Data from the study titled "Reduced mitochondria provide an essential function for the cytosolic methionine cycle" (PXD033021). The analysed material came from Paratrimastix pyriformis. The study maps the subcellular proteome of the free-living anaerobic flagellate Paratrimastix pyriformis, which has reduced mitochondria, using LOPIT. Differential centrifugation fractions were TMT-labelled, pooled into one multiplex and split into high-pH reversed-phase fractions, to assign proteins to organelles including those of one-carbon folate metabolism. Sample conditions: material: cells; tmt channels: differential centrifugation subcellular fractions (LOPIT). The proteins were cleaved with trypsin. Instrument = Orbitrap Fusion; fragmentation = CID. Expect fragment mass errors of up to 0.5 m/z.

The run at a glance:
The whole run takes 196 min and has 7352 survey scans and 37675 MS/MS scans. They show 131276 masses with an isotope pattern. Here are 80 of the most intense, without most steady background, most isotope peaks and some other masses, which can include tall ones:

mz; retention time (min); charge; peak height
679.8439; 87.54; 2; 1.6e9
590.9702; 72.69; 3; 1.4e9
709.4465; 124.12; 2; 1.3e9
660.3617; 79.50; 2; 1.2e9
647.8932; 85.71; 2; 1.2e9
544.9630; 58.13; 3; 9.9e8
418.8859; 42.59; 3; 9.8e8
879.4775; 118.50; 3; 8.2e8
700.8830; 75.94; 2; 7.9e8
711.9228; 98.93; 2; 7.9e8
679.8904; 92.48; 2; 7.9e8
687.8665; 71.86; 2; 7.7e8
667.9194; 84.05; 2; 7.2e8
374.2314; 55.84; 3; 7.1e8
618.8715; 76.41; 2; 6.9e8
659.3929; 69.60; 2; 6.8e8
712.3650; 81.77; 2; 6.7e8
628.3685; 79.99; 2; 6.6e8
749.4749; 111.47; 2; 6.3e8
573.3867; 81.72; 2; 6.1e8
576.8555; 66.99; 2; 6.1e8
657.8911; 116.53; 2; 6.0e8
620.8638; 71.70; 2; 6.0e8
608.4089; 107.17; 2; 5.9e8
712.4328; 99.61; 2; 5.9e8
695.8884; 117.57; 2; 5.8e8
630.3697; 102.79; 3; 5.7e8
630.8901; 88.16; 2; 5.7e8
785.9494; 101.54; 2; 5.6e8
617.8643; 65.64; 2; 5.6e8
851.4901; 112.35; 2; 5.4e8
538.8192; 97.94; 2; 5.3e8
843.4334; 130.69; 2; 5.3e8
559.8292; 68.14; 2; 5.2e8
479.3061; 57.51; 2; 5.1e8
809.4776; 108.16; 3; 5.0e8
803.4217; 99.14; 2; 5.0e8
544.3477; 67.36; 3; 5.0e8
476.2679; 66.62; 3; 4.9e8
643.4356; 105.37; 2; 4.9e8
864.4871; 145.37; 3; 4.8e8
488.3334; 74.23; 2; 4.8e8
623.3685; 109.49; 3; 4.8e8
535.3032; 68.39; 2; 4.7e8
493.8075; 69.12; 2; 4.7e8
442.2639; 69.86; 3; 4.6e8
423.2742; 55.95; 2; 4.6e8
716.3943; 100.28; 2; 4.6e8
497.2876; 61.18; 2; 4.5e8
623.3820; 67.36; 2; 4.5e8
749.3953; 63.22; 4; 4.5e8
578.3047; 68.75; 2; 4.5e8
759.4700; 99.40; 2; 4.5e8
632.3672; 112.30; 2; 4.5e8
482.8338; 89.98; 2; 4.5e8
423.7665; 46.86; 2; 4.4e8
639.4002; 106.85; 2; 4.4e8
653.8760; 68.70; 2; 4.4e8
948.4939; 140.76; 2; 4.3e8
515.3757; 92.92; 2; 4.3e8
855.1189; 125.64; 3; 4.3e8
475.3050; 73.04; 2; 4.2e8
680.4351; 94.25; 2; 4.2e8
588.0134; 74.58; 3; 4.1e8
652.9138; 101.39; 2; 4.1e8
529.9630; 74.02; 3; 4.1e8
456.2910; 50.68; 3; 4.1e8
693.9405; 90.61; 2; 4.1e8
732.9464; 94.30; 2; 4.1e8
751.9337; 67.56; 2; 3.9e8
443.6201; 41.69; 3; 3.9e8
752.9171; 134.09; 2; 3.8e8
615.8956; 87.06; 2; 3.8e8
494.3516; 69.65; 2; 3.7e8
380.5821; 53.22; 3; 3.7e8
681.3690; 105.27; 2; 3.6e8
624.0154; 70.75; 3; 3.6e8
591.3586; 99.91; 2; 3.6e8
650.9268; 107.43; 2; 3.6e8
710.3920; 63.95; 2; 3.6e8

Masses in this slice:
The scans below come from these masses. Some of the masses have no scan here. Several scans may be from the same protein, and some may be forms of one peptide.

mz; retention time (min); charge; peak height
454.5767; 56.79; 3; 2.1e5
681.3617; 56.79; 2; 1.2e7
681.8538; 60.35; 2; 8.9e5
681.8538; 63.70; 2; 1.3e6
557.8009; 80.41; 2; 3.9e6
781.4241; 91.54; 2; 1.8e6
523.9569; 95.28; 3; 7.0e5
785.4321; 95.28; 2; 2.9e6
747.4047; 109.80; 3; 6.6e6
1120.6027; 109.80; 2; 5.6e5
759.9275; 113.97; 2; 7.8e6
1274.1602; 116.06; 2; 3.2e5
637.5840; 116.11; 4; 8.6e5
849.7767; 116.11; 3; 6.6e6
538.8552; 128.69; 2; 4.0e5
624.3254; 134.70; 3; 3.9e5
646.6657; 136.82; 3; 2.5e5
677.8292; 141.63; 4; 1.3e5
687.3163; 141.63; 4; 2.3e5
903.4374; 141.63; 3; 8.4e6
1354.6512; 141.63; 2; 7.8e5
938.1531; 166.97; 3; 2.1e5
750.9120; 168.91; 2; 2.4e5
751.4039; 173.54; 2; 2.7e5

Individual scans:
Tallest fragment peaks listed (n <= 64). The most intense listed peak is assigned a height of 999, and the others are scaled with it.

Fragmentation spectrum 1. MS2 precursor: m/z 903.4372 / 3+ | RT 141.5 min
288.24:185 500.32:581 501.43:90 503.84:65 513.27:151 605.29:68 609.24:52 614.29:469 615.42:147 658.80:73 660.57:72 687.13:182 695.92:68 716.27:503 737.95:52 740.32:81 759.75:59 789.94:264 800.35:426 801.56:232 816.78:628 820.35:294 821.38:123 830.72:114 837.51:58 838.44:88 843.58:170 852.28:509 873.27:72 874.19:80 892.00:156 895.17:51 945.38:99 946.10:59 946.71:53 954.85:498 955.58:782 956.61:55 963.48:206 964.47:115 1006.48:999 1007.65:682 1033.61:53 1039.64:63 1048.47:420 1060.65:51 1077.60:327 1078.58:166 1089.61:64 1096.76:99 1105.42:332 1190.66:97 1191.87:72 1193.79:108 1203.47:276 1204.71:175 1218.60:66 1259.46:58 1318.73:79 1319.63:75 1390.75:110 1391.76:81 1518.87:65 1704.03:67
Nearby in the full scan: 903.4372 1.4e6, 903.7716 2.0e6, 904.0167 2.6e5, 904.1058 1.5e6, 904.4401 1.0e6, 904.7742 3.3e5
Interpretation: [TMT6plex]-DPYSGAWPDTAQLNYWNPDLR 0.99
Source protein: Alpha amylase (PAPYR_4149, A0ABQ8UMR9)
Marked peaks:
ion	m/z
y_2	288.24
y_4	500.32
y_5	614.29
y_6	800.35
y_7	963.48
y_8	1077.60
y_9	1190.66
y_10	1318.73
y_14++	852.28
b_3	605.29
b_6	820.35
b_7	1006.48
b_7++	503.84
b_9	1218.60
b_10	1319.63
b_11	1390.75
b_12	1518.87
b_12++	759.75
b_13++	816.78
b_15++	954.85
b_16++	1048.47
b_17++	1105.42
b_15-H2O++	946.10
y_15++ or y_7-H2O	945.38
y_4 iso1	501.43
y_5 iso1	615.42
b_6 iso1	821.38
y_7 iso1	964.47
b_7 iso1	1007.65
y_8 iso1	1078.58
b_11 iso1	1391.76

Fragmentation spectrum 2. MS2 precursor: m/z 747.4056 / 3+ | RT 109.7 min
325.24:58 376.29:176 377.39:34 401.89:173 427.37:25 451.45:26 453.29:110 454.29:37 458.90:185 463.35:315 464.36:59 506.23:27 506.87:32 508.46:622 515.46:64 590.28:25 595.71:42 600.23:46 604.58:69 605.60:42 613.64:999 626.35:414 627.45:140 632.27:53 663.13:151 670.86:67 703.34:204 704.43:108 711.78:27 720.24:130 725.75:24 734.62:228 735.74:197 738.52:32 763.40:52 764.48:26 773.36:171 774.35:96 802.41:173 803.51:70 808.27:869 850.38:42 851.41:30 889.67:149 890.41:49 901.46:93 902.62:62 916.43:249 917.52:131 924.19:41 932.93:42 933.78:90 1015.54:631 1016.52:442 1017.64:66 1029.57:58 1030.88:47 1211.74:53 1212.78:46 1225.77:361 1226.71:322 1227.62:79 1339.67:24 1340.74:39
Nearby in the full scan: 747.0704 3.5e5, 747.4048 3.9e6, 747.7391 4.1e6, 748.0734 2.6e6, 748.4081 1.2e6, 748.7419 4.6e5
Interpretation: [TMT6plex]-SADEAVNVPVQQFYSK[TMT6plex] 0.99
Source protein: Alpha amylase (PAPYR_4149, A0ABQ8UMR9)
Marked peaks:
ion	m/z
y_1	376.29
y_2	463.35
y_3	626.35
y_4	773.36
y_5	901.46
y_6	1029.57
y_6++	515.46
y_8	1225.77
y_8++	613.64
y_9++	663.13
y_10++	720.24
b_4	632.27
b_5	703.34
b_6	802.41
b_6++	401.89
b_7	916.43
b_7++	458.90
b_8	1015.54
b_8++	508.46
b_10	1211.74
b_11	1339.67
b_12++	734.62
b_13++	808.27
b_14++	889.67
b_15++	932.93
y_1 iso1	377.39
y_2 iso1	464.36
y_3 iso1	627.45
b_5 iso1	704.43
y_4 iso1	774.35
b_6 iso1	803.51
y_5 iso1	902.62
b_7 iso1	917.52
b_8 iso1	1016.52
b_10 iso1	1212.78
y_8 iso1	1226.71

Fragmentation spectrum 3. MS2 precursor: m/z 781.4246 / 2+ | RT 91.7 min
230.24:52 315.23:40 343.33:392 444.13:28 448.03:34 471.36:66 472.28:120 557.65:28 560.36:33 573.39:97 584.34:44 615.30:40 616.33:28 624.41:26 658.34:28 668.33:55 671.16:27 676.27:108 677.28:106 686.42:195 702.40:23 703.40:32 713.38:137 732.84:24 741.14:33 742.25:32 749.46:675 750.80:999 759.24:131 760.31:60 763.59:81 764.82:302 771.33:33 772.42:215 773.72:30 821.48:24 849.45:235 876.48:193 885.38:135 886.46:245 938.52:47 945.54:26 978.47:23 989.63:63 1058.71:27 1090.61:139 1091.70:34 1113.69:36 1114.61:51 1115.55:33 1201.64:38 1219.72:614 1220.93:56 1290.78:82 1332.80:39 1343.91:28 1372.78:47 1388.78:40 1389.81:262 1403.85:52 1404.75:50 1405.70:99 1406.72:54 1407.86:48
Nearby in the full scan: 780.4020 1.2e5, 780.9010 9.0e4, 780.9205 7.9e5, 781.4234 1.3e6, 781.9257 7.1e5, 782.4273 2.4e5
Interpretation: [TMT6plex]-IETIYPTGDAPR 0.99
Source protein: Uncharacterized protein (PAPYR_8116, A0ABQ8UH39)
Marked peaks:
ion	m/z
y_7	713.38
y_8	876.48
y_9	989.63
y_10	1090.61
b_2	472.28
b_3	573.39
b_4	686.42
b_5	849.45
b_10	1290.78
a_1	315.23
a_5	821.48
b_1 or y_3	343.33
y_11 or b_9	1219.72
parent-H2O++	772.42
y_10 iso1	1091.70

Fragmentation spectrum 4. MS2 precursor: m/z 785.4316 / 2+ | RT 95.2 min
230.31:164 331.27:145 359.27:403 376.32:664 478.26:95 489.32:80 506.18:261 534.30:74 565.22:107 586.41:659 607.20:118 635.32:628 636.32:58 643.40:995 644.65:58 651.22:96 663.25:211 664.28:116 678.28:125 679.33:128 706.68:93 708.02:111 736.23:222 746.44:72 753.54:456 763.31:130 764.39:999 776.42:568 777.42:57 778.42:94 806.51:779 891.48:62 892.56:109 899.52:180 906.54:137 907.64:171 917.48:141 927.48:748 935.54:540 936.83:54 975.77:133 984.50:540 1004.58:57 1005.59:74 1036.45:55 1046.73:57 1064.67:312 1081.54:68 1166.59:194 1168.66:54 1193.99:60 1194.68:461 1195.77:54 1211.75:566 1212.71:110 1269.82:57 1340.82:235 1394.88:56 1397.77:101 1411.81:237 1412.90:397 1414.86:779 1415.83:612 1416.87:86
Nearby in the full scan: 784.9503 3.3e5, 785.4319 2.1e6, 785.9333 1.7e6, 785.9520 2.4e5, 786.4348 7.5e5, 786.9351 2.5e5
Interpretation: [TMT6plex]-EFEEYGPIK[TMT6plex] 0.99
Source protein: U1 small nuclear ribonucleoprotein 70 kDa (PAPYR_979, A0ABQ8UT90)
Marked peaks:
ion	m/z
y_1	376.32
y_3	586.41
y_4	643.40
y_5	806.51
y_6	935.54
y_7	1064.67
y_8	1211.75
b_1	359.27
b_2	506.18
b_3	635.32
b_4	764.39
b_5	927.48
b_6	984.50
b_7	1081.54
b_8	1194.68
y_6-H2O	917.48
y_7-H2O	1046.73
b_4-H2O	746.44
a_1	331.27
a_2	478.26
a_8	1166.59
parent-H2O++	776.42
b_3 iso1	636.32
b_8 iso1	1195.77
y_8 iso1	1212.71

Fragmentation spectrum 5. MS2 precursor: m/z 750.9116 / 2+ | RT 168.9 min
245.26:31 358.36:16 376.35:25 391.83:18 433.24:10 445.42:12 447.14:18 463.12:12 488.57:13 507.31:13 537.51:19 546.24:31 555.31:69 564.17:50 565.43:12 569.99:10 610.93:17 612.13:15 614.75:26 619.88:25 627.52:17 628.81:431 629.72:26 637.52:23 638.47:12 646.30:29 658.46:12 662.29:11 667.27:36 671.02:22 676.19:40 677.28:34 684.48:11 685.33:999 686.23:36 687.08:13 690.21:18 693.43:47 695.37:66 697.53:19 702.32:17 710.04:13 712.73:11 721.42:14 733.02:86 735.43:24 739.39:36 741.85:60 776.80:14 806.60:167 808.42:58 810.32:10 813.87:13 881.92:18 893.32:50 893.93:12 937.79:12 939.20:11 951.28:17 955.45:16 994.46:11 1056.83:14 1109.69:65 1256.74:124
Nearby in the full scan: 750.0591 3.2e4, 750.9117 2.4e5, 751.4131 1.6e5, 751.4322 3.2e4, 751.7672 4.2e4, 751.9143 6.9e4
Interpretation: [TMT6plex]-QSTFLSTDFLL 0.99
Source protein: Succinate-semialdehyde dehydrogenase, mitochondrial (PAPYR_1330, A0ABQ8UZC9)
Marked peaks:
ion	m/z
y_2	245.26
y_6	695.37
y_7	808.42
b_3	546.24
b_4	693.43
b_5	806.60
b_8	1109.69
b_9	1256.74

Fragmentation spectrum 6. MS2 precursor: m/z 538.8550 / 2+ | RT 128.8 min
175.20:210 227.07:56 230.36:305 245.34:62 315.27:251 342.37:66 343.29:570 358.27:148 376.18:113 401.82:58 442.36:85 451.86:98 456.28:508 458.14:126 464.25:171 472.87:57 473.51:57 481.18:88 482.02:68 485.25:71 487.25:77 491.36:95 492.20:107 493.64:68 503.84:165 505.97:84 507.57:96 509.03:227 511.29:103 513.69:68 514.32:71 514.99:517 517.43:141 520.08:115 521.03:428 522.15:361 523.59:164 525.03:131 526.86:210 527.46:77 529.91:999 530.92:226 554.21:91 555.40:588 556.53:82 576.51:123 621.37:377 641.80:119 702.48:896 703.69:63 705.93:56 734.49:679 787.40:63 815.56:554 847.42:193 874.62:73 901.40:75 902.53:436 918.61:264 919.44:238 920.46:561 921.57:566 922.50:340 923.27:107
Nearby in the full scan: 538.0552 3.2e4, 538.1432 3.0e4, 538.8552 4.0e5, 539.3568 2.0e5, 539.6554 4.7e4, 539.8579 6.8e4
Interpretation: [TMT6plex]-LLVFLSR 0.99
Source protein: Splicing factor 4 (PAPYR_5318, A0ABQ8UHT8)
Marked peaks:
ion	m/z
y_1	175.20
y_5	621.37
y_6	734.49
b_1	343.29
b_2	456.28
b_3	555.40
b_4	702.48
b_5	815.56
b_6	902.53
a_1	315.27
a_3	527.46
a_6	874.62
parent-H2O++	529.91
b_3 iso1	556.53

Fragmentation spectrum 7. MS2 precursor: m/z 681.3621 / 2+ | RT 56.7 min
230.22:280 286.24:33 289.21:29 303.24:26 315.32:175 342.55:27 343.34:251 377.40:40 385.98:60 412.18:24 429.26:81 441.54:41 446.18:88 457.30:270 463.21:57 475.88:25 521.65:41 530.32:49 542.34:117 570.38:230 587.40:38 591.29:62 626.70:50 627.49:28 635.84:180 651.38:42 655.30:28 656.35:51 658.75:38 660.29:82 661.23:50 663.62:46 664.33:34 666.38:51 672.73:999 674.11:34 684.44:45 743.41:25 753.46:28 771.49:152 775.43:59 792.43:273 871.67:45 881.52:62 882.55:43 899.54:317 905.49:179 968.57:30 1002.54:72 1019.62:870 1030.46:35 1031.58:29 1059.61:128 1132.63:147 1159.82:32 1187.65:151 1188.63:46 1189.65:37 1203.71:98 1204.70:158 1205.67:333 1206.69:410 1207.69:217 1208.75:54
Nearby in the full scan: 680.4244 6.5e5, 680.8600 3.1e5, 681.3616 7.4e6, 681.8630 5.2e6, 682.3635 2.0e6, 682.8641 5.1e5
Interpretation: [TMT6plex]-INLNSQC[Carbamidomethyl]QR 0.99
Source protein: Succinate-semialdehyde dehydrogenase, mitochondrial (PAPYR_1330, A0ABQ8UZC9)
Marked peaks:
ion	m/z
y_2	303.24
y_3	463.21
y_4	591.29
y_6	792.43
y_7	905.49
y_8	1019.62
b_1	343.34
b_2	457.30
b_3	570.38
b_4	684.44
b_5	771.49
b_6	899.54
b_7	1059.61
b_8	1187.65
y_2-NH3	286.24
y_3-NH3	446.18
y_5-H2O	660.29
y_6-NH3	775.43
y_8-NH3	1002.54
b_4-H2O	666.38
b_5-H2O	753.46
b_6-H2O	881.52
a_1	315.32
a_2	429.26
a_3	542.34
a_6	871.67
parent-H2O++	672.73
b_8 iso1	1188.63

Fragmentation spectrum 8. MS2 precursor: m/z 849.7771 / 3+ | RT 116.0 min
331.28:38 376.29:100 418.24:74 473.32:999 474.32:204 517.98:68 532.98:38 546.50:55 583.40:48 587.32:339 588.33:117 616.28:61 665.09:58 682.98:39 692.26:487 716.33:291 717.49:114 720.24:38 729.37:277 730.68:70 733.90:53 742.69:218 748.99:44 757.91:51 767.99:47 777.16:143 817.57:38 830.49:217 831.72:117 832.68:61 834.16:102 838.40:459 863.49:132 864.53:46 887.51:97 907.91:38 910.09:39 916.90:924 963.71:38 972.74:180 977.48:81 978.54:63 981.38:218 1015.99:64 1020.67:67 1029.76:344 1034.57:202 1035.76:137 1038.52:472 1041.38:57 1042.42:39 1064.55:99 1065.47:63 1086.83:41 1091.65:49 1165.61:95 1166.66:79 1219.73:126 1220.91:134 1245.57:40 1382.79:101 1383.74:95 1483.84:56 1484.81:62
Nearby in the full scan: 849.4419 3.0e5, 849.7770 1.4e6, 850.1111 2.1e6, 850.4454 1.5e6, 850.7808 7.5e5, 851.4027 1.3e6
Interpretation: [TMT6plex]-TSPTLTGFGQYTSNFENPK[TMT6plex] 0.99
Source protein: U1 small nuclear ribonucleoprotein 70 kDa (PAPYR_979, A0ABQ8UT90)
Marked peaks:
ion	m/z
y_1	376.29
y_2	473.32
y_3	587.32
y_4	716.33
y_5	863.49
y_6	977.48
y_7	1064.55
y_7++	532.98
y_8	1165.61
y_8++	583.40
y_9++	665.09
y_14++	910.09
b_1	331.28
b_2	418.24
b_4	616.28
b_5	729.37
b_6	830.49
b_7	887.51
b_8	1034.57
b_9	1091.65
b_9++	546.50
b_10	1219.73
b_11	1382.79
b_11++	692.26
b_12	1483.84
b_12++	742.69
b_15++	916.90
b_16++	981.38
b_11-H2O++	682.98
b_13-H2O++	777.16
b_14-H2O++	834.16
y_2 iso1	474.32
y_3 iso1	588.33
y_4 iso1	717.49
y_5 iso1	864.53
y_6 iso1	978.54
b_8 iso1	1035.76
y_8 iso1	1166.66
b_11 iso1	1383.74
b_12 iso1	1484.81

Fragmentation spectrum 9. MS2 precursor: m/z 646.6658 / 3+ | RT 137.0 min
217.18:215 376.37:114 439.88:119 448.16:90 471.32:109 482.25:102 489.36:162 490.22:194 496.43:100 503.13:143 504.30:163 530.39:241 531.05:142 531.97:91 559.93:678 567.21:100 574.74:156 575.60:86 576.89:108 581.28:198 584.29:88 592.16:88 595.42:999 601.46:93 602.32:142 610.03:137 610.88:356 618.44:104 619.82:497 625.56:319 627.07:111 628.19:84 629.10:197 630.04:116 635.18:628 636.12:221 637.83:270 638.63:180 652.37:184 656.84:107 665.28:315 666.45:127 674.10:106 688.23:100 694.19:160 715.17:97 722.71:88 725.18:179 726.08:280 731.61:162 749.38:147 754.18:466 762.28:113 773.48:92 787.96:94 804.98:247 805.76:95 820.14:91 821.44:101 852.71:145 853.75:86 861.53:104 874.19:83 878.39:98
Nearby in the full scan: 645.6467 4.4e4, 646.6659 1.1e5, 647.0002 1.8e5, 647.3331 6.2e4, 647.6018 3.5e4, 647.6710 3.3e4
Interpretation: [TMT6plex]-DSPYGQQLAIFGTNPT 0.80
Source protein: Succinate-semialdehyde dehydrogenase, mitochondrial (PAPYR_1330, A0ABQ8UZC9), if the peptide is right
Marked peaks:
ion	m/z
y_2	217.18
y_5	489.36
b_8++	559.93
b_9++	595.42
b_12++	754.18
b_14++	861.53
y_7 or b_5	749.38

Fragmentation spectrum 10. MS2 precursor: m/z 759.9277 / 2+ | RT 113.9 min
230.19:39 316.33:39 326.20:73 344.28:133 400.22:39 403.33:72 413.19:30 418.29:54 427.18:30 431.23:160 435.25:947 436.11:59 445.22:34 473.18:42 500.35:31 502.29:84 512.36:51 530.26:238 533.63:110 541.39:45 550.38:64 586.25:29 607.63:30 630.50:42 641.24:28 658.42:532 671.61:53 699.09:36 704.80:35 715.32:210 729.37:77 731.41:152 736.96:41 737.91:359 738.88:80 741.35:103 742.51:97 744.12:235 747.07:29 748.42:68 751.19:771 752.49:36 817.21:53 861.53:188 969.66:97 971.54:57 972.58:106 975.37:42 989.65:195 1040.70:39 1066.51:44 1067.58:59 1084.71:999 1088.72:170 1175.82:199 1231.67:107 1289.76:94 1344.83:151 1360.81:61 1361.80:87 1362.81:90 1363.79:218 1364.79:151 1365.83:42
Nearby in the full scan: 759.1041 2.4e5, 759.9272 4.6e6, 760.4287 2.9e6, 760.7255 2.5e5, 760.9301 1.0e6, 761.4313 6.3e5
Interpretation: [TMT6plex]-NSVQTPLDFIR 0.99
Source protein: Succinate-semialdehyde dehydrogenase, mitochondrial (PAPYR_1330, A0ABQ8UZC9)
Marked peaks:
ion	m/z
y_3	435.25
y_4	550.38
y_7	861.53
y_8	989.65
y_9	1088.72
y_10	1175.82
b_1	344.28
b_2	431.23
b_3	530.26
b_4	658.42
b_7	969.66
b_8	1084.71
b_9	1231.67
b_10	1344.83
y_3-NH3	418.29
y_8-H2O	971.54
y_8-NH3	972.58
b_2-H2O	413.19
b_3-H2O	512.36
b_8-NH3	1067.58
a_1	316.33
a_2	403.33
a_3	502.29
a_4	630.50
parent-H2O++	751.19
y_3 iso1	436.11

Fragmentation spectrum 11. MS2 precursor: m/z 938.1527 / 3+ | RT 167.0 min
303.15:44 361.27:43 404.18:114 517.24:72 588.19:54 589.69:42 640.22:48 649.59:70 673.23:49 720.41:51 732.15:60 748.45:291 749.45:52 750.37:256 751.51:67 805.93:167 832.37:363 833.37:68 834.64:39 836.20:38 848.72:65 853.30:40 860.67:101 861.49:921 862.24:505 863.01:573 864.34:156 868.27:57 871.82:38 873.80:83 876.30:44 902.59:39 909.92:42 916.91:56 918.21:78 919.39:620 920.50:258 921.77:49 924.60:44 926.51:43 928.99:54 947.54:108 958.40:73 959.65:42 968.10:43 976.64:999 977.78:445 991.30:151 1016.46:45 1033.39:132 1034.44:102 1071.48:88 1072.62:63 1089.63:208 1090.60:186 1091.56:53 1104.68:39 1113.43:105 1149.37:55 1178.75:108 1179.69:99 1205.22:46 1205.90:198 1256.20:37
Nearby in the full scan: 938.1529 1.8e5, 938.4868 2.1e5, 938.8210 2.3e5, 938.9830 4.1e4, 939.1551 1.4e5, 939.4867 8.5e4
Interpretation: [TMT6plex]-GYAQVLPGYTTDDIIGSPFAITHF 0.99
Source protein: Alpha amylase (PAPYR_4149, A0ABQ8UMR9)
Marked peaks:
ion	m/z
y_2	303.15
y_3	404.18
y_4	517.24
y_5	588.19
y_7	832.37
y_8	919.39
y_10	1089.63
y_19++	1033.39
b_6	861.49
b_9	1178.75
b_13++	805.93
b_16++	947.54
b_17++	991.30
b_19++	1113.43
b_21++	1205.22
y_10-H2O	1071.48
b_5 or b_12++	748.45
y_9 or y_18++	976.64
y_7 iso1	833.37
y_8 iso1	920.50
y_10-H2O iso1	1072.62
b_9 iso1	1179.69

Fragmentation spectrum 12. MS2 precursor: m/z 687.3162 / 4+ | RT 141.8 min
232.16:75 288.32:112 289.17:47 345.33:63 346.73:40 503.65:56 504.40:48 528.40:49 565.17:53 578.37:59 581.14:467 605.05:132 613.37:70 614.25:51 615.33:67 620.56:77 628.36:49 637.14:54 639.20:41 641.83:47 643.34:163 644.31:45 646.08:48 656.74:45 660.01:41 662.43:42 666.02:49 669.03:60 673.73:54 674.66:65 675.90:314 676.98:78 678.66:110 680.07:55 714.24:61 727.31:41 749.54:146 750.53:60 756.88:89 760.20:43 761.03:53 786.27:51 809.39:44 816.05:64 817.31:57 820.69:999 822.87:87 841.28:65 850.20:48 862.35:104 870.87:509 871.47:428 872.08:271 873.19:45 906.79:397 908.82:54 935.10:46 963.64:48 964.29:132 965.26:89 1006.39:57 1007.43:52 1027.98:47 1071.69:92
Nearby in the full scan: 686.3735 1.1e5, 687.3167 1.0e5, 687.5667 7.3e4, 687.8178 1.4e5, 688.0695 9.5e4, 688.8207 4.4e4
Interpretation: not identified

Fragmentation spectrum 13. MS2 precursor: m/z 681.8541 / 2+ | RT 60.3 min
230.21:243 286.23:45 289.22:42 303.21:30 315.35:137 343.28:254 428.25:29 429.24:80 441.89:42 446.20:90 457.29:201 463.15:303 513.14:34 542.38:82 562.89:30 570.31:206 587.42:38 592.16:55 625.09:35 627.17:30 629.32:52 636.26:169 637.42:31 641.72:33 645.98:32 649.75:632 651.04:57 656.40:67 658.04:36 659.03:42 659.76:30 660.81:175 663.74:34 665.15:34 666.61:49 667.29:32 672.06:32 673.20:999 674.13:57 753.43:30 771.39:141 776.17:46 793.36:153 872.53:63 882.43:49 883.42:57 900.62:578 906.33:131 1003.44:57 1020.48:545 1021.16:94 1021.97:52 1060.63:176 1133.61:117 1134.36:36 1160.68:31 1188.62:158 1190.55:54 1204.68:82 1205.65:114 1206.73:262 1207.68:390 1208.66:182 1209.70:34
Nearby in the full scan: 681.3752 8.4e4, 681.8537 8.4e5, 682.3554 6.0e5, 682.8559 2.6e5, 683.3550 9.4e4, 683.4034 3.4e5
Against scan 7, the neutral mass is about 0.98 Da heavier. Shared peaks include scan 7's b_1, b_2, b_3, b_5, y_2 and y_3.
Interpretation: [TMT6plex]-INLNSQ[Deamidated]C[Carbamidomethyl]QR 0.99
Source protein: Succinate-semialdehyde dehydrogenase, mitochondrial (PAPYR_1330, A0ABQ8UZC9)
Marked peaks:
ion	m/z
y_2	303.21
y_3	463.15
y_4	592.16
y_6	793.36
y_7	906.33
y_8	1020.48
b_1	343.28
b_2	457.29
b_3	570.31
b_5	771.39
b_6	900.62
b_7	1060.63
b_8	1188.62
y_2-NH3	286.23
y_3-NH3	446.20
y_8-NH3	1003.44
b_4-NH3	667.29
b_5-H2O	753.43
b_6-H2O	882.43
b_6-NH3	883.42
a_1	315.35
a_2	429.24
a_3	542.38
a_6	872.53
a_8	1160.68
parent-H2O++	673.20

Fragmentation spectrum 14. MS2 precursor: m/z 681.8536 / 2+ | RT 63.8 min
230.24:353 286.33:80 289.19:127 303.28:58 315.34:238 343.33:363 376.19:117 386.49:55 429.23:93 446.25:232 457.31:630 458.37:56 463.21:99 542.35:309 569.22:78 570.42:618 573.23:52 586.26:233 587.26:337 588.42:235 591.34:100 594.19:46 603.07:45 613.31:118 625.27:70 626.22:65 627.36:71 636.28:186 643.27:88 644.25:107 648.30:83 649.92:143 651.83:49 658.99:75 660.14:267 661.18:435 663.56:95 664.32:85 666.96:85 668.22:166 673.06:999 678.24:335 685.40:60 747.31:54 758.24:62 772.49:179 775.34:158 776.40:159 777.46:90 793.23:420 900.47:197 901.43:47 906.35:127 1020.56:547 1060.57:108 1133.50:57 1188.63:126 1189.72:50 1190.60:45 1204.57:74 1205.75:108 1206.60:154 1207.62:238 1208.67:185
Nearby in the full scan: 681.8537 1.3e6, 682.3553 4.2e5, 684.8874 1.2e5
The same precursor as scan 13, but 3 min later. A modification may sit on another residue here, which would move the fragments between the two sites. Shared peaks include that scan's b_6, b_7, b_8, y_2, y_3, y_6, y_7 and y_8.
Interpretation: [TMT6plex]-INLN[Deamidated]SQC[Carbamidomethyl]QR 0.99
Source protein: Succinate-semialdehyde dehydrogenase, mitochondrial (PAPYR_1330, A0ABQ8UZC9)
Marked peaks:
ion	m/z
y_2	303.28
y_3	463.21
y_4	591.34
y_5	678.24
y_6	793.23
y_7	906.35
y_8	1020.56
b_1	343.33
b_2	457.31
b_3	570.42
b_4	685.40
b_5	772.49
b_6	900.47
b_7	1060.57
b_8	1188.63
y_3-NH3	446.25
y_4-H2O	573.23
y_6-H2O	775.34
y_6-NH3	776.40
a_1	315.34
a_2	429.23
a_3	542.35
parent-H2O++	673.06
b_2 iso1	458.37
y_6-NH3 iso1	777.46
b_6 iso1	901.43
b_8 iso1	1189.72

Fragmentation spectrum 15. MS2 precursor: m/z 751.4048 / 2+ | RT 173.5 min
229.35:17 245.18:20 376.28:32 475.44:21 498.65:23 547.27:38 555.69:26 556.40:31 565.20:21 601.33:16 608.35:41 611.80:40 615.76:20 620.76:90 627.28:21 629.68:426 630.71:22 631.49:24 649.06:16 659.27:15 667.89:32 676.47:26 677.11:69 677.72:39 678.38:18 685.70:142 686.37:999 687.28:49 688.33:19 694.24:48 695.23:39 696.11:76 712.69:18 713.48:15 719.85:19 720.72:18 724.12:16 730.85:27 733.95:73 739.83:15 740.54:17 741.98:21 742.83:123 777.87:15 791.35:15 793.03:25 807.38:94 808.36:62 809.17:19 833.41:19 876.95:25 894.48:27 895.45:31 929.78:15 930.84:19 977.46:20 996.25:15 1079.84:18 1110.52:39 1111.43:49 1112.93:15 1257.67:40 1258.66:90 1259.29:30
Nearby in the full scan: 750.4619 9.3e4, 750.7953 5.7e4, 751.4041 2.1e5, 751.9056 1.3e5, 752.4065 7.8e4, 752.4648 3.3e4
Interpretation: [TMT6plex]-Q[Deamidated]STFLSTDFLL 0.98
Source protein: Succinate-semialdehyde dehydrogenase, mitochondrial (PAPYR_1330, A0ABQ8UZC9)
Marked peaks:
ion	m/z
y_2	245.18
y_5	608.35
b_3	547.27
b_4	694.24
b_5	807.38
b_6	894.48
b_8	1110.52
b_9	1257.67
b_4-H2O	676.47
b_7-H2O	977.46

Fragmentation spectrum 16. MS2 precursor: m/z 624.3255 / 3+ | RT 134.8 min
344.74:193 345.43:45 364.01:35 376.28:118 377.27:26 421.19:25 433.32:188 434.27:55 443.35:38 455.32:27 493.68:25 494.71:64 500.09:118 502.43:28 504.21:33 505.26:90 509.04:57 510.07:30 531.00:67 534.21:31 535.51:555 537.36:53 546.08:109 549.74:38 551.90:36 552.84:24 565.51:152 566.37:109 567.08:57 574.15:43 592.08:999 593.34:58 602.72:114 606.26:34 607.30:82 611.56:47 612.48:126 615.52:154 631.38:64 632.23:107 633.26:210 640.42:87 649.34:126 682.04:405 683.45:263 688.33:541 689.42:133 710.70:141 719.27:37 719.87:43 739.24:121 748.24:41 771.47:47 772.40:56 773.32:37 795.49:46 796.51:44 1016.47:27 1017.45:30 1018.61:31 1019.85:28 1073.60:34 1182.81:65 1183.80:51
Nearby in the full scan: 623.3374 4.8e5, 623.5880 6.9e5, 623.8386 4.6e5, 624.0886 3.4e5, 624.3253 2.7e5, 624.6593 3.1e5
Interpretation: [TMT6plex]-LMAWSWSMGSEK[TMT6plex] 0.90
Source protein: Alpha amylase (PAPYR_4149, A0ABQ8UMR9)
Marked peaks:
ion	m/z
y_1	376.28
y_2	505.26
y_3	592.08
y_4	649.34
b_7++	546.08
b_9++	640.42
y_4-NH3	632.23
b_8-H2O++	602.72
b_11-H2O++	739.24
y_1 iso1	377.27

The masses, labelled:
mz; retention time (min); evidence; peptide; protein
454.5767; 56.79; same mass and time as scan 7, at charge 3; [TMT6plex]-INLNSQC[Carbamidomethyl]QR; Succinate-semialdehyde dehydrogenase, mitochondrial (A0ABQ8UZC9)
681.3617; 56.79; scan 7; [TMT6plex]-INLNSQC[Carbamidomethyl]QR; Succinate-semialdehyde dehydrogenase, mitochondrial (A0ABQ8UZC9)
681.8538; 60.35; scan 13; [TMT6plex]-INLNSQ[Deamidated]C[Carbamidomethyl]QR; Succinate-semialdehyde dehydrogenase, mitochondrial (A0ABQ8UZC9)
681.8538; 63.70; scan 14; [TMT6plex]-INLN[Deamidated]SQC[Carbamidomethyl]QR; Succinate-semialdehyde dehydrogenase, mitochondrial (A0ABQ8UZC9)
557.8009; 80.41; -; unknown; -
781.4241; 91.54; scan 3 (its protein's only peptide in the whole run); [TMT6plex]-IETIYPTGDAPR; Uncharacterized protein (A0ABQ8UH39) (rests on one peptide)
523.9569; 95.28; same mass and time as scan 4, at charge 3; [TMT6plex]-EFEEYGPIK[TMT6plex]; U1 small nuclear ribonucleoprotein 70 kDa (A0ABQ8UT90)
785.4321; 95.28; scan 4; [TMT6plex]-EFEEYGPIK[TMT6plex]; U1 small nuclear ribonucleoprotein 70 kDa (A0ABQ8UT90)
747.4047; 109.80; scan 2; [TMT6plex]-SADEAVNVPVQQFYSK[TMT6plex]; Alpha amylase (A0ABQ8UMR9)
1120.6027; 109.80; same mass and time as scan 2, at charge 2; [TMT6plex]-SADEAVNVPVQQFYSK[TMT6plex]; Alpha amylase (A0ABQ8UMR9)
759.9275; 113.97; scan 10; [TMT6plex]-NSVQTPLDFIR; Succinate-semialdehyde dehydrogenase, mitochondrial (A0ABQ8UZC9)
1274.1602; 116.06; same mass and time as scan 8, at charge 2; [TMT6plex]-TSPTLTGFGQYTSNFENPK[TMT6plex]; U1 small nuclear ribonucleoprotein 70 kDa (A0ABQ8UT90)
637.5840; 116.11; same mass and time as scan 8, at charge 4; [TMT6plex]-TSPTLTGFGQYTSNFENPK[TMT6plex]; U1 small nuclear ribonucleoprotein 70 kDa (A0ABQ8UT90)
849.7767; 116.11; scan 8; [TMT6plex]-TSPTLTGFGQYTSNFENPK[TMT6plex]; U1 small nuclear ribonucleoprotein 70 kDa (A0ABQ8UT90)
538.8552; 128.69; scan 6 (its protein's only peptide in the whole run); [TMT6plex]-LLVFLSR; Splicing factor 4 (A0ABQ8UHT8) (rests on one peptide)
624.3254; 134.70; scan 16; [TMT6plex]-LMAWSWSMGSEK[TMT6plex]; Alpha amylase (A0ABQ8UMR9)
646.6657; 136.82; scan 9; [TMT6plex]-DSPYGQQLAIFGTNPT (uncertain); Succinate-semialdehyde dehydrogenase, mitochondrial (A0ABQ8UZC9), if the peptide is right
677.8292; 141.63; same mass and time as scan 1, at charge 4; [TMT6plex]-DPYSGAWPDTAQLNYWNPDLR; Alpha amylase (A0ABQ8UMR9)
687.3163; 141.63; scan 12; unknown; -
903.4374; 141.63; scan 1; [TMT6plex]-DPYSGAWPDTAQLNYWNPDLR; Alpha amylase (A0ABQ8UMR9)
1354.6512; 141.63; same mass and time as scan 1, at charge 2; [TMT6plex]-DPYSGAWPDTAQLNYWNPDLR; Alpha amylase (A0ABQ8UMR9)
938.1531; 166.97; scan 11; [TMT6plex]-GYAQVLPGYTTDDIIGSPFAITHF; Alpha amylase (A0ABQ8UMR9)
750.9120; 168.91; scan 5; [TMT6plex]-QSTFLSTDFLL; Succinate-semialdehyde dehydrogenase, mitochondrial (A0ABQ8UZC9)
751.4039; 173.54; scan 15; [TMT6plex]-Q[Deamidated]STFLSTDFLL; Succinate-semialdehyde dehydrogenase, mitochondrial (A0ABQ8UZC9)

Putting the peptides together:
- Scans 1, 2, 11 and 16: 4 peptides of Alpha amylase (PAPYR_4149, A0ABQ8UMR9). These scans cover residues 93-116, 191-211, 386-401 and 431-442 of its 507 residues.
- Scans 4 and 8: 2 peptides of U1 small nuclear ribonucleoprotein 70 kDa (PAPYR_979, A0ABQ8UT90). These scans cover residues 30-48 and 120-128 of its 241 residues.
- Scans 5, 7, 10, 13, 14 and 15: 3 peptides of Succinate-semialdehyde dehydrogenase, mitochondrial (PAPYR_1330, A0ABQ8UZC9). These scans cover residues 455-465, 497-505 and 558-568 of its 568 residues. Scan 9 may belong here too.